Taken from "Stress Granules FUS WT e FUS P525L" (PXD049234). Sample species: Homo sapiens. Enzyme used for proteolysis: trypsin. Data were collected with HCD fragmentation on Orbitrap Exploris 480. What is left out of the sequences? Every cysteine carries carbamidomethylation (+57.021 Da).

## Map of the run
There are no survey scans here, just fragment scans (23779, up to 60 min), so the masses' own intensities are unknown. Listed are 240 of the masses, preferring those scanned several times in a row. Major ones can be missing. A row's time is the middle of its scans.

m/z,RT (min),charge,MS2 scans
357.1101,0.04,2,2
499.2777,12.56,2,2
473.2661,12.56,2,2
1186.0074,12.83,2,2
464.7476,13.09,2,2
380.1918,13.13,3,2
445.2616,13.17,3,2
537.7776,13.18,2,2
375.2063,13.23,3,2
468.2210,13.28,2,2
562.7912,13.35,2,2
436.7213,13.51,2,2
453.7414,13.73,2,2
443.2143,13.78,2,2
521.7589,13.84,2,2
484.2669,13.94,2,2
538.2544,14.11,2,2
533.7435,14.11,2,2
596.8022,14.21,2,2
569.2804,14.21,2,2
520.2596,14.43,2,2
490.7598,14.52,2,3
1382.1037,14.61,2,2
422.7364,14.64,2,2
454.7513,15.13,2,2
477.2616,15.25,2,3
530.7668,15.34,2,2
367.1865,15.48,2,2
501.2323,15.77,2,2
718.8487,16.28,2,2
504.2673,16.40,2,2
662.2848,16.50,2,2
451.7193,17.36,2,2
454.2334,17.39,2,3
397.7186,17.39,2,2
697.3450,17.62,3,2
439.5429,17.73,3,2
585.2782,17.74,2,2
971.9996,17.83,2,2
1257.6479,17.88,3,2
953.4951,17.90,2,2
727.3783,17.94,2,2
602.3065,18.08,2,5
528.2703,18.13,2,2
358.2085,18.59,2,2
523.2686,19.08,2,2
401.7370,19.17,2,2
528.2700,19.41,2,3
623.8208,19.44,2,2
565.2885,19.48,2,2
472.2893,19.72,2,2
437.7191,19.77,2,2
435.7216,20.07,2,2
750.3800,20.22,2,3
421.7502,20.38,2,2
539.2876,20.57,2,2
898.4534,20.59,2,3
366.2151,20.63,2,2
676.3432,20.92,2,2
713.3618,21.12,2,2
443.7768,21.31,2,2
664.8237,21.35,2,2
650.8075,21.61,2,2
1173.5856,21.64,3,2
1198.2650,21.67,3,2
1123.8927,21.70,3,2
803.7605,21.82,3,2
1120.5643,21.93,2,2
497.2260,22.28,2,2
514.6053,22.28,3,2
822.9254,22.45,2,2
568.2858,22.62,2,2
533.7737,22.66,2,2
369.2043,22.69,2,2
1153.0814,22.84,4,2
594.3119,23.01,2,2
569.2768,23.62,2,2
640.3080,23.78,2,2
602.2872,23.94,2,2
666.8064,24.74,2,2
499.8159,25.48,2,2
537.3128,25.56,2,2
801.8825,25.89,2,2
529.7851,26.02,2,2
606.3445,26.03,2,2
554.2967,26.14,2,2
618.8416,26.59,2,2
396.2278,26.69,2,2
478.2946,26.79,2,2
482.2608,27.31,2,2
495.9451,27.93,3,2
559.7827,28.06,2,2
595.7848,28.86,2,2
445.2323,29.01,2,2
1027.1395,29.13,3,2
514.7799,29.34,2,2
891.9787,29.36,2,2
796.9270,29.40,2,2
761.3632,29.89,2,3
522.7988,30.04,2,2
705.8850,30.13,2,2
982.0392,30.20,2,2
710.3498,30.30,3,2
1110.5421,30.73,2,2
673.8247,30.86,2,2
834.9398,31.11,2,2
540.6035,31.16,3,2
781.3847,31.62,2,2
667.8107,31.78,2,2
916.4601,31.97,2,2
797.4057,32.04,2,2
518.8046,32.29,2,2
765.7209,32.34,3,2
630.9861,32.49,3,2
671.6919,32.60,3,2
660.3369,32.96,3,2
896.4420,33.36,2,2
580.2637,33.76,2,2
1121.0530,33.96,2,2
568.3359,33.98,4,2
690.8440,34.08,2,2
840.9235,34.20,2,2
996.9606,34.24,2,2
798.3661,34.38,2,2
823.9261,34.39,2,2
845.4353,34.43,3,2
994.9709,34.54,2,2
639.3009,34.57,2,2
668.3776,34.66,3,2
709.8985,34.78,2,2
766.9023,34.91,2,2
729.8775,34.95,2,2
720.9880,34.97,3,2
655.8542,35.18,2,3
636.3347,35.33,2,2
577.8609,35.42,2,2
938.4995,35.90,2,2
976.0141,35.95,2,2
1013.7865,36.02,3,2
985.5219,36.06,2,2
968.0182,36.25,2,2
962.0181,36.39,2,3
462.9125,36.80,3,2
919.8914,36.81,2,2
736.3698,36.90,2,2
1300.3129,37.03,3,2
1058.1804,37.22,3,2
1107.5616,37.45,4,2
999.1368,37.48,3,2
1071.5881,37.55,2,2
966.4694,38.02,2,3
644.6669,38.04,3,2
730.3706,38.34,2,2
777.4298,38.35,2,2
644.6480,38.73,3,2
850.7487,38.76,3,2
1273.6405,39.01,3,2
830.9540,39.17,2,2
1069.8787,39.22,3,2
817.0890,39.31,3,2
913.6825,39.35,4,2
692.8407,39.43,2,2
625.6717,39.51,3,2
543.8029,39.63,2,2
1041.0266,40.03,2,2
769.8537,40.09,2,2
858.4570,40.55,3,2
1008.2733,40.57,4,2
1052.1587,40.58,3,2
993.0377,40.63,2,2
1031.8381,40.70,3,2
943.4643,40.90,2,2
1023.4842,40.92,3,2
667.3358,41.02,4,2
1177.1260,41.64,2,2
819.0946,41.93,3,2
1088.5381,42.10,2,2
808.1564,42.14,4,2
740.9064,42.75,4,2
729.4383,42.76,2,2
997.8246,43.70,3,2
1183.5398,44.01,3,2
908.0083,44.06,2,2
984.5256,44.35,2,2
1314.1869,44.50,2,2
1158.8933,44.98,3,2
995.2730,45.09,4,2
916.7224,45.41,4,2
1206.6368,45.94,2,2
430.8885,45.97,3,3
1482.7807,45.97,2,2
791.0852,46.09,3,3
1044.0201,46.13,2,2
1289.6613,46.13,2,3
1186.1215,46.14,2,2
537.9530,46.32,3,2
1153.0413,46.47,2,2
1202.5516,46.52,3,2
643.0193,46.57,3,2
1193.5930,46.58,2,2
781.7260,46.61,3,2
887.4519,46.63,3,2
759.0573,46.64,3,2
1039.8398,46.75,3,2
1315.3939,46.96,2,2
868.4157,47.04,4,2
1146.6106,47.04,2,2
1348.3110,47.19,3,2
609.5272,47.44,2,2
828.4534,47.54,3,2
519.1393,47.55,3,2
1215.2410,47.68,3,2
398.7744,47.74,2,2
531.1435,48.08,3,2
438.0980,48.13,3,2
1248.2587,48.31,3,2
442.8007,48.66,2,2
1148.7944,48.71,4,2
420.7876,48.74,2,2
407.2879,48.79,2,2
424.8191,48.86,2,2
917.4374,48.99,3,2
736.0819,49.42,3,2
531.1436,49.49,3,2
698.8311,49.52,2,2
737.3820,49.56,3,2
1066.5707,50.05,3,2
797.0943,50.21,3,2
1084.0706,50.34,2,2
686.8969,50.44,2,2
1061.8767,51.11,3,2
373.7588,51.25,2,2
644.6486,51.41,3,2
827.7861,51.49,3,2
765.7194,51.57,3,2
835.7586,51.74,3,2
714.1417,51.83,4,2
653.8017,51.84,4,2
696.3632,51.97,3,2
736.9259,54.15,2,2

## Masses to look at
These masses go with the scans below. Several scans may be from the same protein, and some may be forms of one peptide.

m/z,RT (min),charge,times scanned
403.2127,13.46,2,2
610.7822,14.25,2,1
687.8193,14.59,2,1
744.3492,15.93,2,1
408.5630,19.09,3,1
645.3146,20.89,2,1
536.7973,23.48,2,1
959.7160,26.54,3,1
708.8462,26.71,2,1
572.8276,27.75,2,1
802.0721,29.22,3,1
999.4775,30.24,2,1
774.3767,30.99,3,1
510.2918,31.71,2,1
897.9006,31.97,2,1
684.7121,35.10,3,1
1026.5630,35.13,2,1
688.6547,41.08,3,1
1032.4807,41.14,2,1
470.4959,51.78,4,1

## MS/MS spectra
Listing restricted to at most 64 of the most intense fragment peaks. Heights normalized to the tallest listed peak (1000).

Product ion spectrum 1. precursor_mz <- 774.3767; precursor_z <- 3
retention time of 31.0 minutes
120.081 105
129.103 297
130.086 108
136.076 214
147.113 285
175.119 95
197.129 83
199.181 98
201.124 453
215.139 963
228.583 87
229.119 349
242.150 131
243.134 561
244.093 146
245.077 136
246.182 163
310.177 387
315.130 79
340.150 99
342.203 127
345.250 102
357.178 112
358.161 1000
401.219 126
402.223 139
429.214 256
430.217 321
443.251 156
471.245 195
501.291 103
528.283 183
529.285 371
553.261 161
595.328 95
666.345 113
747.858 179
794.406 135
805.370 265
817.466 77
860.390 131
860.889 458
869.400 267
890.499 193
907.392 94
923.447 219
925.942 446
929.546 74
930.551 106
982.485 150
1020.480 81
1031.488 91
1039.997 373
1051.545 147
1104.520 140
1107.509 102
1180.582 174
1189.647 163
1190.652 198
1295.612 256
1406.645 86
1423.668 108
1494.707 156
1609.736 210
Identified fragments:
mz,ion
129.10,y1-H2O
130.09,y1-NH3
136.08,Y immonium
147.11,y1
201.12,int DL-CO
215.14,a2
229.12,int DL
242.15,int LQ
243.13,b2
244.09,int QD
245.08,int ED
310.18,y2
315.13,int QDA
340.15,b3-H2O
342.20,int DLL
357.18,int LQD
358.16,b3
443.25,a4
471.25,b4
553.26,y4
666.35,y5
747.86,y12 2+
794.41,y6
805.37,y13 2+
860.39,y14-H2O 2+
860.89,y14-NH3 2+
869.40,y14 2+
923.45,y7
925.94,y15 2+
982.49,y16 2+
1031.49,y17-NH3 2+
1040.00,y17 2+
1051.55,y8
1104.52,y18 2+
1180.58,y9
1295.61,y10
1406.65,y11-NH3
1423.67,y11
1494.71,y12
1609.74,y13
Proposed sequence: LEDLLQDAQDEKEQLNEYK
Posterior probability: 0.99

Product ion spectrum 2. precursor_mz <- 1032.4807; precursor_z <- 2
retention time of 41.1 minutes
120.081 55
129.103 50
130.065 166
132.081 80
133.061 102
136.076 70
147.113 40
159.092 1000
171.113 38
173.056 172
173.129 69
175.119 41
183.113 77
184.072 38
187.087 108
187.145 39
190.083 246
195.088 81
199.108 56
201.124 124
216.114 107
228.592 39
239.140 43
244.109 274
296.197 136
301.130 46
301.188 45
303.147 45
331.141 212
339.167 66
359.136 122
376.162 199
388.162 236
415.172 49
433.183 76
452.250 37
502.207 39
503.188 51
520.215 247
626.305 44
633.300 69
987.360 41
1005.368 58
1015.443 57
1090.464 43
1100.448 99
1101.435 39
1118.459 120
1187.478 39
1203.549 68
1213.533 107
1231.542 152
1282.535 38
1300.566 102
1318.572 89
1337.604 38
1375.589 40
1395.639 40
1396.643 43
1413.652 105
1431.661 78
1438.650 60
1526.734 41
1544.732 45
Identified fragments:
mz,ion
120.08,F immonium
129.10,y1-H2O
147.11,y1
195.09,b2
626.31,b7
1337.60,y11
1438.65,y12
Proposed sequence: GHGGGFLTSCEAELQELMK
Posterior probability: 0.60
Other candidates: none of these, probability 0.40

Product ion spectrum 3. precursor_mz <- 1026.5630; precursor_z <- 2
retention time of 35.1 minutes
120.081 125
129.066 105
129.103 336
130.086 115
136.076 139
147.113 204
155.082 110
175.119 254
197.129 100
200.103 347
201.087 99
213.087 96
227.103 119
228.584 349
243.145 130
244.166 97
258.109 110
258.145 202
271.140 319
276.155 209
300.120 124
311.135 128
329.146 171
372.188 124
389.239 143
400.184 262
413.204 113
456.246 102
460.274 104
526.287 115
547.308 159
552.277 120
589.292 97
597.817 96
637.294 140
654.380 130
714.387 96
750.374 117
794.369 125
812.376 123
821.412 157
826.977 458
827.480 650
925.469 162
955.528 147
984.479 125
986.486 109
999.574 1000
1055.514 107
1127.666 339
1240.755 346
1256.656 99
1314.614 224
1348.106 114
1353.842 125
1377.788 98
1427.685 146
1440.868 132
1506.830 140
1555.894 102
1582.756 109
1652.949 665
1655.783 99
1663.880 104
Identified fragments:
mz,ion
129.07,int AG
129.10,y1-H2O
130.09,y1-NH3
147.11,y1
200.10,b3
201.09,int AE
213.09,int PD
227.10,int EP
243.15,a4
258.11,int GAE
258.15,y2-H2O
271.14,b4
276.16,y2
300.12,int PDS
329.15,int AGAE
372.19,a5
389.24,y3
400.18,b5
413.20,int PDSI
460.27,y4
526.29,int PDSIL
547.31,y5
654.38,int PDSILK
794.37,b9-H2O
812.38,b9
826.98,y15 2+
827.48,y15 2+ M+1
925.47,b10
955.53,y18 2+
999.57,y9
1127.67,y10
1240.76,y11
1353.84,y12
1440.87,y13
1555.89,y14
1652.95,y15
1663.88,b17
Proposed sequence: AAGAEPDSILKPELLSAIEK
Posterior probability: 0.99

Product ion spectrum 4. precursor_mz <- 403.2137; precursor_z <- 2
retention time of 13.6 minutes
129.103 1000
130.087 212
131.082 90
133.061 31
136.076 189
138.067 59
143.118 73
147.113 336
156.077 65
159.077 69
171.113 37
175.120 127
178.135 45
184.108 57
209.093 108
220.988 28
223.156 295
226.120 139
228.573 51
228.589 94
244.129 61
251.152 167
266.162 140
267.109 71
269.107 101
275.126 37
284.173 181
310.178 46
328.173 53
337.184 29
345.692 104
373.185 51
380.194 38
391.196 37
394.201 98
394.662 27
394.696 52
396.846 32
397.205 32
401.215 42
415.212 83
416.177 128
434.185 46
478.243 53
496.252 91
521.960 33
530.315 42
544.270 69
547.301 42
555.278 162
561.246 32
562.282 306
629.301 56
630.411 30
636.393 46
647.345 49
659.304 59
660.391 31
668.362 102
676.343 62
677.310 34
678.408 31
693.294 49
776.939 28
Identified fragments:
mz,ion
129.10,y1-H2O
130.09,y1-NH3
136.08,Y immonium
147.11,y1
223.16,a2
251.15,b2
310.18,y2
394.20,parent-H2O 2+
394.70,parent-NH3 2+
397.21,y3
478.24,b5-H2O
496.25,b5
555.28,y5
659.30,b6
668.36,y6
Proposed sequence: HITGSYK
Posterior probability: 0.99

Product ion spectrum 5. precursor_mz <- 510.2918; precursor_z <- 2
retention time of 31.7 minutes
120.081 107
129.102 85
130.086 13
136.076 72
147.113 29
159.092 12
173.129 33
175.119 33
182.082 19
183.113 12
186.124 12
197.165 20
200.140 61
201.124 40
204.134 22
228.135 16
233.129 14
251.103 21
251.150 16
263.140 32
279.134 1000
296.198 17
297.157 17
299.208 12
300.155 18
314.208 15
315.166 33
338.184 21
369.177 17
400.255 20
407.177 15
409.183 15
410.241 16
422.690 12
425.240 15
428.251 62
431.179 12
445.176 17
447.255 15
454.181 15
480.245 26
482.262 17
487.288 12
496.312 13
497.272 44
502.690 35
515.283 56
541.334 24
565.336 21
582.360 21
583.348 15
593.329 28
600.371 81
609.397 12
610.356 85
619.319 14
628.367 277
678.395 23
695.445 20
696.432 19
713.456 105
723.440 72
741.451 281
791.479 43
Identified fragments:
mz,ion
136.08,Y immonium
173.13,int LS-CO
182.08,y1
183.11,int LS-H2O
186.12,b2
201.12,int LS
279.13,y2
296.20,int LSI-H2O
297.16,b3-H2O
300.16,int GEL
314.21,int LSI
315.17,b3
400.26,a4
410.24,b4-H2O
428.25,b4
487.29,y4-H2O
497.27,b5-H2O
515.28,b5
600.37,a6
610.36,b6-H2O
628.37,b6
713.46,a7
723.44,b7-H2O
741.45,b7
Proposed sequence: KGELSIIPY
Posterior probability: 0.99

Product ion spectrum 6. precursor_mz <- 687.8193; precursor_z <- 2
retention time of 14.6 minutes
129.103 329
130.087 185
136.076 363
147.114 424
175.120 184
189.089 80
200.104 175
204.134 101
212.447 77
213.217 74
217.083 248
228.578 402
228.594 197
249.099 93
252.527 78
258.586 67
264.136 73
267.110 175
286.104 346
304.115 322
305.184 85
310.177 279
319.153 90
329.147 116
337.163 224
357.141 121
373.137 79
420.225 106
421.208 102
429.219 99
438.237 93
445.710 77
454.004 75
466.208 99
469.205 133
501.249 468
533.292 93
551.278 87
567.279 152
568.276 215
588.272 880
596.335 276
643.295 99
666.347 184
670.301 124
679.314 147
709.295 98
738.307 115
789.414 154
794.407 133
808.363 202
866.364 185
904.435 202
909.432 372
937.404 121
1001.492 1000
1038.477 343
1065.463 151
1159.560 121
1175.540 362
Identified fragments:
mz,ion
129.10,y1-H2O
130.09,y1-NH3
136.08,Y immonium
147.11,y1
200.10,b2
249.10,int HE-H2O
267.11,int HE
310.18,y2
319.15,b3-H2O
337.16,b3
373.14,int EDQ
420.23,y3-H2O
421.21,y3-NH3
438.24,y3
466.21,b4
469.21,b8 2+
567.28,y4
588.27,y9 2+
643.30,y10-H2O 2+
666.35,y5
709.30,b6
794.41,y6
808.36,b7
909.43,y7
937.40,b8
1038.48,y8
1065.46,b9
1175.54,y9
Proposed sequence: AQHEDQVEQYK
Posterior probability: 0.99

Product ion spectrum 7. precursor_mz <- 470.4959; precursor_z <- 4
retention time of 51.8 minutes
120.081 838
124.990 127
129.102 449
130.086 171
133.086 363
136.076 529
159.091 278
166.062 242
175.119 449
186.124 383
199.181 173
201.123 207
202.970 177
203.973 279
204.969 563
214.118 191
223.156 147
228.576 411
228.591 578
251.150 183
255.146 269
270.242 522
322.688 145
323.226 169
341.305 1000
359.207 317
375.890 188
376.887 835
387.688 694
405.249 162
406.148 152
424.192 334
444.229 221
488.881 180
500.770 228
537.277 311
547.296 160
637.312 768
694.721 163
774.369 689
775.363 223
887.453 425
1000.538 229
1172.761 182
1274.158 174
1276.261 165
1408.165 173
Identified fragments:
mz,ion
120.08,F immonium
159.09,W immonium
175.12,y1
387.69,y5 2+
424.19,b4
444.23,y6 2+
500.77,y7 2+
537.28,b5
637.31,y4
774.37,y5
887.45,y6
1000.54,y7
Proposed sequence: TAHNLENVLIHFWER
Posterior probability: 0.99

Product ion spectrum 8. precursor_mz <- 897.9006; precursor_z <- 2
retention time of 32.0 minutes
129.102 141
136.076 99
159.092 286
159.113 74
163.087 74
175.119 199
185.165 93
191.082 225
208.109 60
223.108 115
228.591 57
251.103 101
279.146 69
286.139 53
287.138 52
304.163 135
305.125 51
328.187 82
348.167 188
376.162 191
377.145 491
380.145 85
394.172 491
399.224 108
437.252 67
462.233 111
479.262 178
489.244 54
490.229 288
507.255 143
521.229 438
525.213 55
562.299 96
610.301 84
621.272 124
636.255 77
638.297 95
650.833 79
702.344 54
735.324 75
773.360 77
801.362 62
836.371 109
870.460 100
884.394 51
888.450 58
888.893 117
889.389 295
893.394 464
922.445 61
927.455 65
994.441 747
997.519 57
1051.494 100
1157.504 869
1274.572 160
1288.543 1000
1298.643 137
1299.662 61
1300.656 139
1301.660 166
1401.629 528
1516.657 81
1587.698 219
Identified fragments: -
Proposed sequence: unidentified

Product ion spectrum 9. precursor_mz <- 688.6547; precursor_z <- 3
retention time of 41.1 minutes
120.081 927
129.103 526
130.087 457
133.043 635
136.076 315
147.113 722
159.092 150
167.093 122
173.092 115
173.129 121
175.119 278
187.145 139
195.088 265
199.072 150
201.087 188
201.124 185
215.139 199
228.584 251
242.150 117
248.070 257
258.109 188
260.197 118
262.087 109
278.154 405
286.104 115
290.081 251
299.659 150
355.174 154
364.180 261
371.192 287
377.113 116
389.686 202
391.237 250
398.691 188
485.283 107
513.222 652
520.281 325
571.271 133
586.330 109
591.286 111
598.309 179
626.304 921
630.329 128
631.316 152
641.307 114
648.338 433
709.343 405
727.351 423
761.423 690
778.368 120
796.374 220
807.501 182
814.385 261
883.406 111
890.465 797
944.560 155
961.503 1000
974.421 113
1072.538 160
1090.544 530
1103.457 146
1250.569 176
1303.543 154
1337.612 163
Identified fragments:
mz,ion
120.08,F immonium
129.10,y1-H2O
130.09,y1-NH3
133.04,C(cam) immonium
147.11,y1
167.09,a2
173.09,int EA-CO
187.15,int LT-CO
195.09,b2
201.09,int EA
215.14,int LT
242.15,int LQ
248.07,int SC
258.11,int QE
262.09,int CE-CO
278.15,y2
290.08,int CE
355.17,b8-H2O 2+
364.18,b8 2+
371.19,int ELQ
377.11,int SCE
391.24,y3
398.69,b9-H2O 2+
513.22,b6
520.28,y4
598.31,a7
626.30,b7
630.33,y5-H2O
631.32,y5-NH3
648.34,y5
709.34,b8-H2O
727.35,b8
761.42,y6
796.37,b9-H2O
814.39,b9
890.47,y7
961.50,y8
974.42,b10
1072.54,y9-H2O
1090.54,y9
1103.46,b11
1250.57,y10
1303.54,b13
1337.61,y11
Proposed sequence: GHGGGFLTSCEAELQELMK
Posterior probability: 0.99

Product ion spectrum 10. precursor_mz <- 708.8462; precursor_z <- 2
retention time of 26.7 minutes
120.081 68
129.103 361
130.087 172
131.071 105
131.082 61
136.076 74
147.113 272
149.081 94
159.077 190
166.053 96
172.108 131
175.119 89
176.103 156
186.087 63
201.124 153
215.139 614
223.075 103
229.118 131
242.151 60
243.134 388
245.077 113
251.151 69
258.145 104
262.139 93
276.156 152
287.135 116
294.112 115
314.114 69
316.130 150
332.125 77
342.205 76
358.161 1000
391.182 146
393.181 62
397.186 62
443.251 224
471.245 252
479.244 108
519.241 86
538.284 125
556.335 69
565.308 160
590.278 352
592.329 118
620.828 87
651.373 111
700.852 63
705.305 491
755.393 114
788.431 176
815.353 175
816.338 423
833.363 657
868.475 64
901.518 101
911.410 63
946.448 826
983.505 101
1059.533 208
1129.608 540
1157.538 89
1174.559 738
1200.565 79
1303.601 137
Against scan 1, the neutral mass is about 904.43 Da lighter. Recurring here: scan 1's b2, b3, b4 and y1. Shifted by that mass: scan 1's y9 to 276.16 (y2 here), y10 to 391.18 (y3 here), y11 to 519.24 (y4 here), y12 to 590.28 (y5 here), y13 to 705.31 (y6 here).
Identified fragments:
mz,ion
129.10,y1-H2O
130.09,y1-NH3
147.11,y1
201.12,int DL-CO
215.14,a2
229.12,int DL
242.15,int LQ
243.13,b2
245.08,int ED
258.15,y2-H2O
276.16,y2
342.21,int DLL
358.16,b3
391.18,y3
443.25,a4
471.25,b4
519.24,y4
590.28,y5
705.31,y6
815.35,y7-H2O
816.34,y7-NH3
833.36,y7
946.45,y8
1059.53,y9
1157.54,y10-NH3
1174.56,y10
1303.60,y11
Proposed sequence: LEDLLQDAQDEK
Posterior probability: 0.99

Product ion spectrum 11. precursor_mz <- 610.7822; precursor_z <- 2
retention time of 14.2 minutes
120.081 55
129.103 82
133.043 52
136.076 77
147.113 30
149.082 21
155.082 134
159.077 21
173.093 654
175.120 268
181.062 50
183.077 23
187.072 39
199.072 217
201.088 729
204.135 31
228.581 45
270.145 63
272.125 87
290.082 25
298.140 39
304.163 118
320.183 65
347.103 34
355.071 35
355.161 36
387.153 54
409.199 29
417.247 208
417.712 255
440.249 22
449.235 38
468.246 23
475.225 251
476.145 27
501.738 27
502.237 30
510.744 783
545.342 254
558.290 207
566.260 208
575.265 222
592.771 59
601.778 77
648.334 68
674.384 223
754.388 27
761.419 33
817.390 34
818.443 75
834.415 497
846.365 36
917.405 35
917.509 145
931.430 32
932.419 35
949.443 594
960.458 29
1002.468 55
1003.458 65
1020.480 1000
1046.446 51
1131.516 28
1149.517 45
Identified fragments:
mz,ion
133.04,C(cam) immonium
159.08,int AD-CO
173.09,a2
175.12,y1
183.08,b2-H2O
187.07,int AD
201.09,b2
272.13,b3
290.08,int CE
304.16,y2
347.10,int ADC
387.15,b4
409.20,y6-NH3 2+
417.25,y3
417.71,y6 2+
475.23,y7 2+
476.15,int EADC
501.74,y8-H2O 2+
502.24,y8-H2O 2+ M+1
510.74,y8 2+
545.34,y4
566.26,y9-H2O 2+
575.27,y9 2+
601.78,parent-H2O 2+
674.38,y5
817.39,y6-NH3
834.42,y6
917.41,b8
931.43,y7-H2O
932.42,y7-NH3
949.44,y7
1002.47,y8-H2O
1003.46,y8-NH3
1020.48,y8
1046.45,b9
1131.52,y9-H2O
1149.52,y9
Proposed sequence: AEADCEKLER
Posterior probability: 0.99

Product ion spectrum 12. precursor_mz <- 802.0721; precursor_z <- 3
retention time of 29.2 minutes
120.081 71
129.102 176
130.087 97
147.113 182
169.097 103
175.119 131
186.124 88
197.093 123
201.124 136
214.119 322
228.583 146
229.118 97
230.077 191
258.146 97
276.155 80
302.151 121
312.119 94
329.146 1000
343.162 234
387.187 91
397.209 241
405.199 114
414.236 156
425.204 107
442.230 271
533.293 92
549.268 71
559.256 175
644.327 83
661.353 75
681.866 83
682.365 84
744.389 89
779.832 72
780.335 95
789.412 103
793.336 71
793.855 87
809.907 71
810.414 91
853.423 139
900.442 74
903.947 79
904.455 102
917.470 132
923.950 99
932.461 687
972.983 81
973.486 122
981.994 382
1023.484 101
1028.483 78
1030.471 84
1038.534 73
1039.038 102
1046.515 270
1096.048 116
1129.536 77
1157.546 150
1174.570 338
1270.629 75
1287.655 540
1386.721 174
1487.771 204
Identified fragments:
mz,ion
129.10,y1-H2O
130.09,y1-NH3
147.11,y1
186.12,a2
197.09,b2-NH3
201.12,int TV
214.12,b2
229.12,int DL
230.08,int ND
258.15,y2-H2O
276.16,y2
312.12,b3-NH3
329.15,b3
343.16,int NDL
387.19,y3-H2O
405.20,y3
414.24,a4
425.20,b4-NH3
442.23,b4
533.29,y4
644.33,y10 2+
661.35,y5
744.39,y12 2+
789.41,y6
809.91,y13 2+
810.41,y13 2+ M+1
853.42,y14 2+
900.44,y7-NH3
903.95,y15 2+
904.46,y15 2+ M+1
917.47,y7
923.95,y16-NH3 2+
932.46,y16 2+
972.98,y17-H2O 2+
973.49,y17-NH3 2+
981.99,y17 2+
1038.53,y18 2+
1039.04,y18 2+ M+1
1046.52,y8
1096.05,y19 2+
1157.55,y9-NH3
1174.57,y9
1270.63,y10-NH3
1287.66,y10
1386.72,y11
1487.77,y12
Proposed sequence: VNDLVGTSMTVLQEQQQKEEK
Posterior probability: 0.99

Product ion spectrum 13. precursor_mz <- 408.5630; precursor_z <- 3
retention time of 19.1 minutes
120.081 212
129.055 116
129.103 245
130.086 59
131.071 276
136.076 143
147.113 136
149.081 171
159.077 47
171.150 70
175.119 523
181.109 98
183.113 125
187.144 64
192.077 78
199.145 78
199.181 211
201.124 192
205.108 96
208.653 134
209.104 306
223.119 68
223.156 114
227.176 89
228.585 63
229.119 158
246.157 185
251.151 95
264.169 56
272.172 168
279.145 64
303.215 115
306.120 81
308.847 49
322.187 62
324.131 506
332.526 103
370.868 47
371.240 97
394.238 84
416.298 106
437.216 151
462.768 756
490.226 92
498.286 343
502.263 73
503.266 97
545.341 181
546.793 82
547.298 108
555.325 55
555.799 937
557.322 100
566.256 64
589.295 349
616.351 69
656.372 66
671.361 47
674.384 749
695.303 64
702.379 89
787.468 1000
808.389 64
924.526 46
Identified fragments:
mz,ion
175.12,y1
181.11,int AH-CO
201.12,a2
208.65,y3 2+
209.10,int AH
223.16,int HI-CO
229.12,b2
251.15,int HI
264.17,y4-H2O 2+
303.22,y2
308.85,y7 3+
322.19,int AHI
324.13,int DAH
332.53,y8 3+
370.87,y9 3+
394.24,y6 2+
416.30,y3
437.22,b4
462.77,y7 2+
498.29,y8 2+
545.34,y4
546.79,y9-H2O 2+
547.30,y9-H2O 2+ M+1
555.80,y9 2+
656.37,y5-H2O
674.38,y5
787.47,y6
808.39,b7
924.53,y7
Proposed sequence: LDAHIEELKR
Posterior probability: 0.99

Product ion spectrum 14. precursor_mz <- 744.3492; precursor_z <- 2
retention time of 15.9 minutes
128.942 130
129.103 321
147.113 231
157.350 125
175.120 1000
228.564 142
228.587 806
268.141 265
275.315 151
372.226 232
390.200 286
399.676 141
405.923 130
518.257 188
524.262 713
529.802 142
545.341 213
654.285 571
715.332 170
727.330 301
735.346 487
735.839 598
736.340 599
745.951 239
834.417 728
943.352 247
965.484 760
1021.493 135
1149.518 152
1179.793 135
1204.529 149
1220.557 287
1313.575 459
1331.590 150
Compared with scan 11, this peptide measures about 267.13 Da heavier. The peaks in common include that scan's y1, y4, y6 and y9. Shifted by that mass: scan 11's b4 to 654.29 (b6 here), b9 to 1313.58 (b11 here).
Identified fragments:
mz,ion
175.12,y1
268.14,b2
545.34,y4
654.29,b6
735.35,parent-H2O 2+
735.84,parent-NH3 2+
736.34,parent-NH3 2+ M+1
834.42,y6
943.35,b8
1149.52,y9
1220.56,y10
1313.58,b11
Proposed sequence: [-17.0265]-QRAEADCEKLER
Posterior probability: 0.90

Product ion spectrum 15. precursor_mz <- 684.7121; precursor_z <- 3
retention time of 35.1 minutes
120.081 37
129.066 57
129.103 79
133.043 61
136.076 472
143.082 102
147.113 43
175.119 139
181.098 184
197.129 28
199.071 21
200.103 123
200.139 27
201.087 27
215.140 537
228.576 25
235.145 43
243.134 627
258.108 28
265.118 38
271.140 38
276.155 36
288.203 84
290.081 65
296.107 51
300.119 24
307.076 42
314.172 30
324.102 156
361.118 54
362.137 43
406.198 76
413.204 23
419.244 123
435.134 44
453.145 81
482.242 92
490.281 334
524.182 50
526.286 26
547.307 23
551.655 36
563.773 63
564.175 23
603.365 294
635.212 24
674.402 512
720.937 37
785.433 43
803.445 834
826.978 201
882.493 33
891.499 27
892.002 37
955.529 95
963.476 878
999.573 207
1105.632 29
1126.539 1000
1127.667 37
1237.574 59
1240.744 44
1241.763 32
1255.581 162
Same neutral mass as scan 3, at another charge and at about the same time. Recurring here: that scan's y1, y2, y5, y9, y10, y11, y15 2+ and y18 2+.
Identified fragments:
mz,ion
129.10,y1-H2O
143.08,b2
147.11,y1
200.10,b3
271.14,b4
276.16,y2
547.31,y5
720.94,y13 2+
826.98,y15 2+
882.49,y16-H2O 2+
891.50,y16 2+
892.00,y16 2+ M+1
955.53,y18 2+
999.57,y9
1127.67,y10
1240.74,y11
Proposed sequence: AAGAEPDSILKPELLSAIEK
Posterior probability: 0.90

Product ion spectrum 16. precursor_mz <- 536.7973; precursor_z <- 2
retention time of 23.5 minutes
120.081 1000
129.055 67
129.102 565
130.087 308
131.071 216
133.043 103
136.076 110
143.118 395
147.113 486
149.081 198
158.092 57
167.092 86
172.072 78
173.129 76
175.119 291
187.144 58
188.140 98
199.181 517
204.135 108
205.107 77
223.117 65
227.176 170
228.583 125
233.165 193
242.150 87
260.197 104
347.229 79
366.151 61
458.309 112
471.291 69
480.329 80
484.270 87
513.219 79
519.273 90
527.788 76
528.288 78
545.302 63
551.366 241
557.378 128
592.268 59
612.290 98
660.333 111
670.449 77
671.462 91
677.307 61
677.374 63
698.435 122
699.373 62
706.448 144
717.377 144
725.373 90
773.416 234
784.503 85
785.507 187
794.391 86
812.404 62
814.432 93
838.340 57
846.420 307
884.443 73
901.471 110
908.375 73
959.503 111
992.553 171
Identified fragments:
mz,ion
129.10,y1-H2O
130.09,y1-NH3
147.11,y1
199.18,a2
227.18,b2
527.79,parent-H2O 2+
528.29,parent-NH3 2+
699.37,y6-H2O
717.38,y6
846.42,y7
959.50,y8
Proposed sequence: LLEALQEEK
Posterior probability: 0.85
Other candidates: none of these, probability 0.15
Apparently also in the isolation window: NGGHFVISIK (2+, m/z 536.30): b2 172.07, y2 260.20, y3 347.23, b4 366.15, b5 513.22, b6 612.29, y6 706.45, b7 725.37, b8 812.40

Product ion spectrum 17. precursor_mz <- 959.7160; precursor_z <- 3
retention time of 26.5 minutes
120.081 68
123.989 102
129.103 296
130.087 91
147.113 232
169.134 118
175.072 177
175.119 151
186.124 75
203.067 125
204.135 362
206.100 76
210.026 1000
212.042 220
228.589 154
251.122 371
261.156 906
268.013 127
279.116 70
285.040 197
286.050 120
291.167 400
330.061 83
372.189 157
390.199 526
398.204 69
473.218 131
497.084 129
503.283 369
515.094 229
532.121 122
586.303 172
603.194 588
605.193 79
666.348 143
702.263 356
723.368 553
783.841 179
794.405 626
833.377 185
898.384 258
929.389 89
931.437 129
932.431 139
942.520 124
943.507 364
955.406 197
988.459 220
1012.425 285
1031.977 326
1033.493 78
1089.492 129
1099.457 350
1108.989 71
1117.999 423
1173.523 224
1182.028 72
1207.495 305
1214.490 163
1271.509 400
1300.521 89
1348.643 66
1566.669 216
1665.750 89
Identified fragments: -
Proposed sequence: unknown

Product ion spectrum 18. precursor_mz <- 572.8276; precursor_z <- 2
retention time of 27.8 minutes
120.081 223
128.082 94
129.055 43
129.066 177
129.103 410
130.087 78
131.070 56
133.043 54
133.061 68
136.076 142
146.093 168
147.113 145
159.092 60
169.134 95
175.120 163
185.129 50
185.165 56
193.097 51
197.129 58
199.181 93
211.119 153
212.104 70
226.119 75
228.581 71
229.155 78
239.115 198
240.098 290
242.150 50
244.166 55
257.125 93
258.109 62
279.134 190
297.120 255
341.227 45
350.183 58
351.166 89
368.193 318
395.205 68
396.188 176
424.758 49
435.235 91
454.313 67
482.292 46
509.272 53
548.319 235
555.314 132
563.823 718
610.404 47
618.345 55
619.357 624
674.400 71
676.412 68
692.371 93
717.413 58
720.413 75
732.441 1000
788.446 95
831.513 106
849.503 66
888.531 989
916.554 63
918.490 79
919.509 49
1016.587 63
Identified fragments:
mz,ion
136.08,Y immonium
185.13,int LA
239.12,b2-H2O
240.10,b2-NH3
257.13,b2
279.13,y2
297.12,b3-NH3
341.23,int ALR
395.21,b4-H2O
396.19,b4-NH3
424.76,b8-H2O 2+
435.24,y3
454.31,int LALR
482.29,b9 2+
509.27,b5-NH3
548.32,y4
563.82,parent-H2O 2+
619.36,y5
732.44,y6
831.51,y7
849.50,b8-NH3
888.53,y8
1016.59,y9
Proposed sequence: QQGVLALRPY
Posterior probability: 0.99

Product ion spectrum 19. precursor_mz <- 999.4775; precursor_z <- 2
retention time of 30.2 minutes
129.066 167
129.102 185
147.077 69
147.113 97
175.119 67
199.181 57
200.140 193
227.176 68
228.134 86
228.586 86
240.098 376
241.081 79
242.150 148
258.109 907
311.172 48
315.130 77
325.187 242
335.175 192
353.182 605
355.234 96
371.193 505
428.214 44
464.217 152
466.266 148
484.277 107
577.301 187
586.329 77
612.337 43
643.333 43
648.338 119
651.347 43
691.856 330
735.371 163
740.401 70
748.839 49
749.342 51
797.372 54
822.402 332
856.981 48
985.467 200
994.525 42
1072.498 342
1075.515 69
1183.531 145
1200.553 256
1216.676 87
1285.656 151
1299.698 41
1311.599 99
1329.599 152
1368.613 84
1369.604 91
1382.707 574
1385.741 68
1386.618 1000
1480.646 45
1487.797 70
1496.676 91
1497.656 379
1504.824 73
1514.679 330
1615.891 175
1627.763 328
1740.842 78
Identified fragments:
mz,ion
129.10,y1-H2O
147.11,y1
199.18,int IL-CO
227.18,int IL
240.10,b2-H2O
241.08,b2-NH3
242.15,int QI
258.11,b2
315.13,int QGE
335.18,y3
353.18,b3-H2O
355.23,int QIL
371.19,b3
428.21,int LQGE
464.22,y4
466.27,b4-H2O
484.28,b4
577.30,y5
612.34,b5
648.34,y6
651.35,b6-H2O
735.37,y7
748.84,y14-H2O 2+
749.34,y14-H2O 2+ M+1
822.40,y8
985.47,y9
1072.50,y10
1183.53,y11-NH3
1200.55,y11
1311.60,y12-H2O
1329.60,y12
1368.61,y13-H2O
1369.60,y13-NH3
1386.62,y13
1496.68,y14-H2O
1497.66,y14-NH3
1514.68,y14
1627.76,y15
1740.84,y16
Proposed sequence: EQILQGEQSYSSALEGMK
Posterior probability: 0.99

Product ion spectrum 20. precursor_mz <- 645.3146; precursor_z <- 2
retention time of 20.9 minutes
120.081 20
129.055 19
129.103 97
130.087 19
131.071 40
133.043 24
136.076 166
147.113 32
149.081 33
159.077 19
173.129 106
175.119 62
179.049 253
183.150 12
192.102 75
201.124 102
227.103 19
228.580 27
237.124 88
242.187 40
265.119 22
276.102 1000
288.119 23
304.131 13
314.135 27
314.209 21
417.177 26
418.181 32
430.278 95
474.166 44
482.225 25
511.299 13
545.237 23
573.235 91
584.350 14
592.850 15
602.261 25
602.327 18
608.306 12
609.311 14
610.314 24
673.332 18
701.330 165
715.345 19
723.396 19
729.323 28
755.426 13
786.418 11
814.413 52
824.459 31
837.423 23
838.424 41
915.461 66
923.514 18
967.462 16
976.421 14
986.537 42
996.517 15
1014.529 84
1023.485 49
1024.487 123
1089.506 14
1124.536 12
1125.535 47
Identified fragments:
mz,ion
133.04,C(cam) immonium
173.13,a2
179.05,y1
201.12,b2
227.10,int PE
242.19,int IK
276.10,y2
314.14,int PES
314.21,b3
474.17,int PESC
573.24,int PESCV
755.43,b7
915.46,b8
976.42,y8
986.54,a9
996.52,b9-H2O
1014.53,b9
1089.51,y9
Proposed sequence: TVIKPESCVPC
Posterior probability: 0.99

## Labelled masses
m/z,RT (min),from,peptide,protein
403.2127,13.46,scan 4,HITGSYK,KARS1
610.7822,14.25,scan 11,AEADCEKLER,RACGAP1
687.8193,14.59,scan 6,AQHEDQVEQYK,LMNA
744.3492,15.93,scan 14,[-17.0265]-QRAEADCEKLER,RACGAP1
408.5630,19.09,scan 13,LDAHIEELKR,CEP63
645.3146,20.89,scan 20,TVIKPESCVPC,RACGAP1
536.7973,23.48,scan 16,LLEALQEEK,CEP63
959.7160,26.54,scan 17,unlabelled,-
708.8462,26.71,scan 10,LEDLLQDAQDEK,PLEC
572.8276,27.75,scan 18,QQGVLALRPY,MARS1
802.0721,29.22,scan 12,VNDLVGTSMTVLQEQQQKEEK,CEP63
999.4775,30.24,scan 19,EQILQGEQSYSSALEGMK,CEP63
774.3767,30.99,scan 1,LEDLLQDAQDEKEQLNEYK,PLEC
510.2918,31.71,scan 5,KGELSIIPY,KARS1
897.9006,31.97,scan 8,unlabelled,-
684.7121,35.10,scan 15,AAGAEPDSILKPELLSAIEK,UBXN6
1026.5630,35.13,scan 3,AAGAEPDSILKPELLSAIEK,UBXN6
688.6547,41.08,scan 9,GHGGGFLTSCEAELQELMK,CEP63
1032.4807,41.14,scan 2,GHGGGFLTSCEAELQELMK (uncertain),"CEP63, if the peptide is right"
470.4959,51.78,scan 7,TAHNLENVLIHFWER,LTN1

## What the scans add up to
- Scans 1 and 10: 2 peptides of Plectin (PLEC, Q15149). These scans cover residues 897-915 of its 4684 residues.
- Scans 4 and 5: 2 peptides of Lysine--tRNA ligase (KARS1, Q15046). These scans cover residues 193-201 and 364-370 of its 597 residues.
- Scans 9, 12, 13, 16 and 19: 5 peptides of Centrosomal protein of 63 kDa (CEP63, Q96MT8). These scans cover residues 12-30, 234-254, 261-269, 397-414 and 681-690 of its 703 residues. Scan 2 may belong here too.
- Scans 11, 14 and 20: 3 peptides of Rac GTPase-activating protein 1 (RACGAP1, Q9H0H5). These scans cover residues 87-98 and 293-303 of its 632 residues.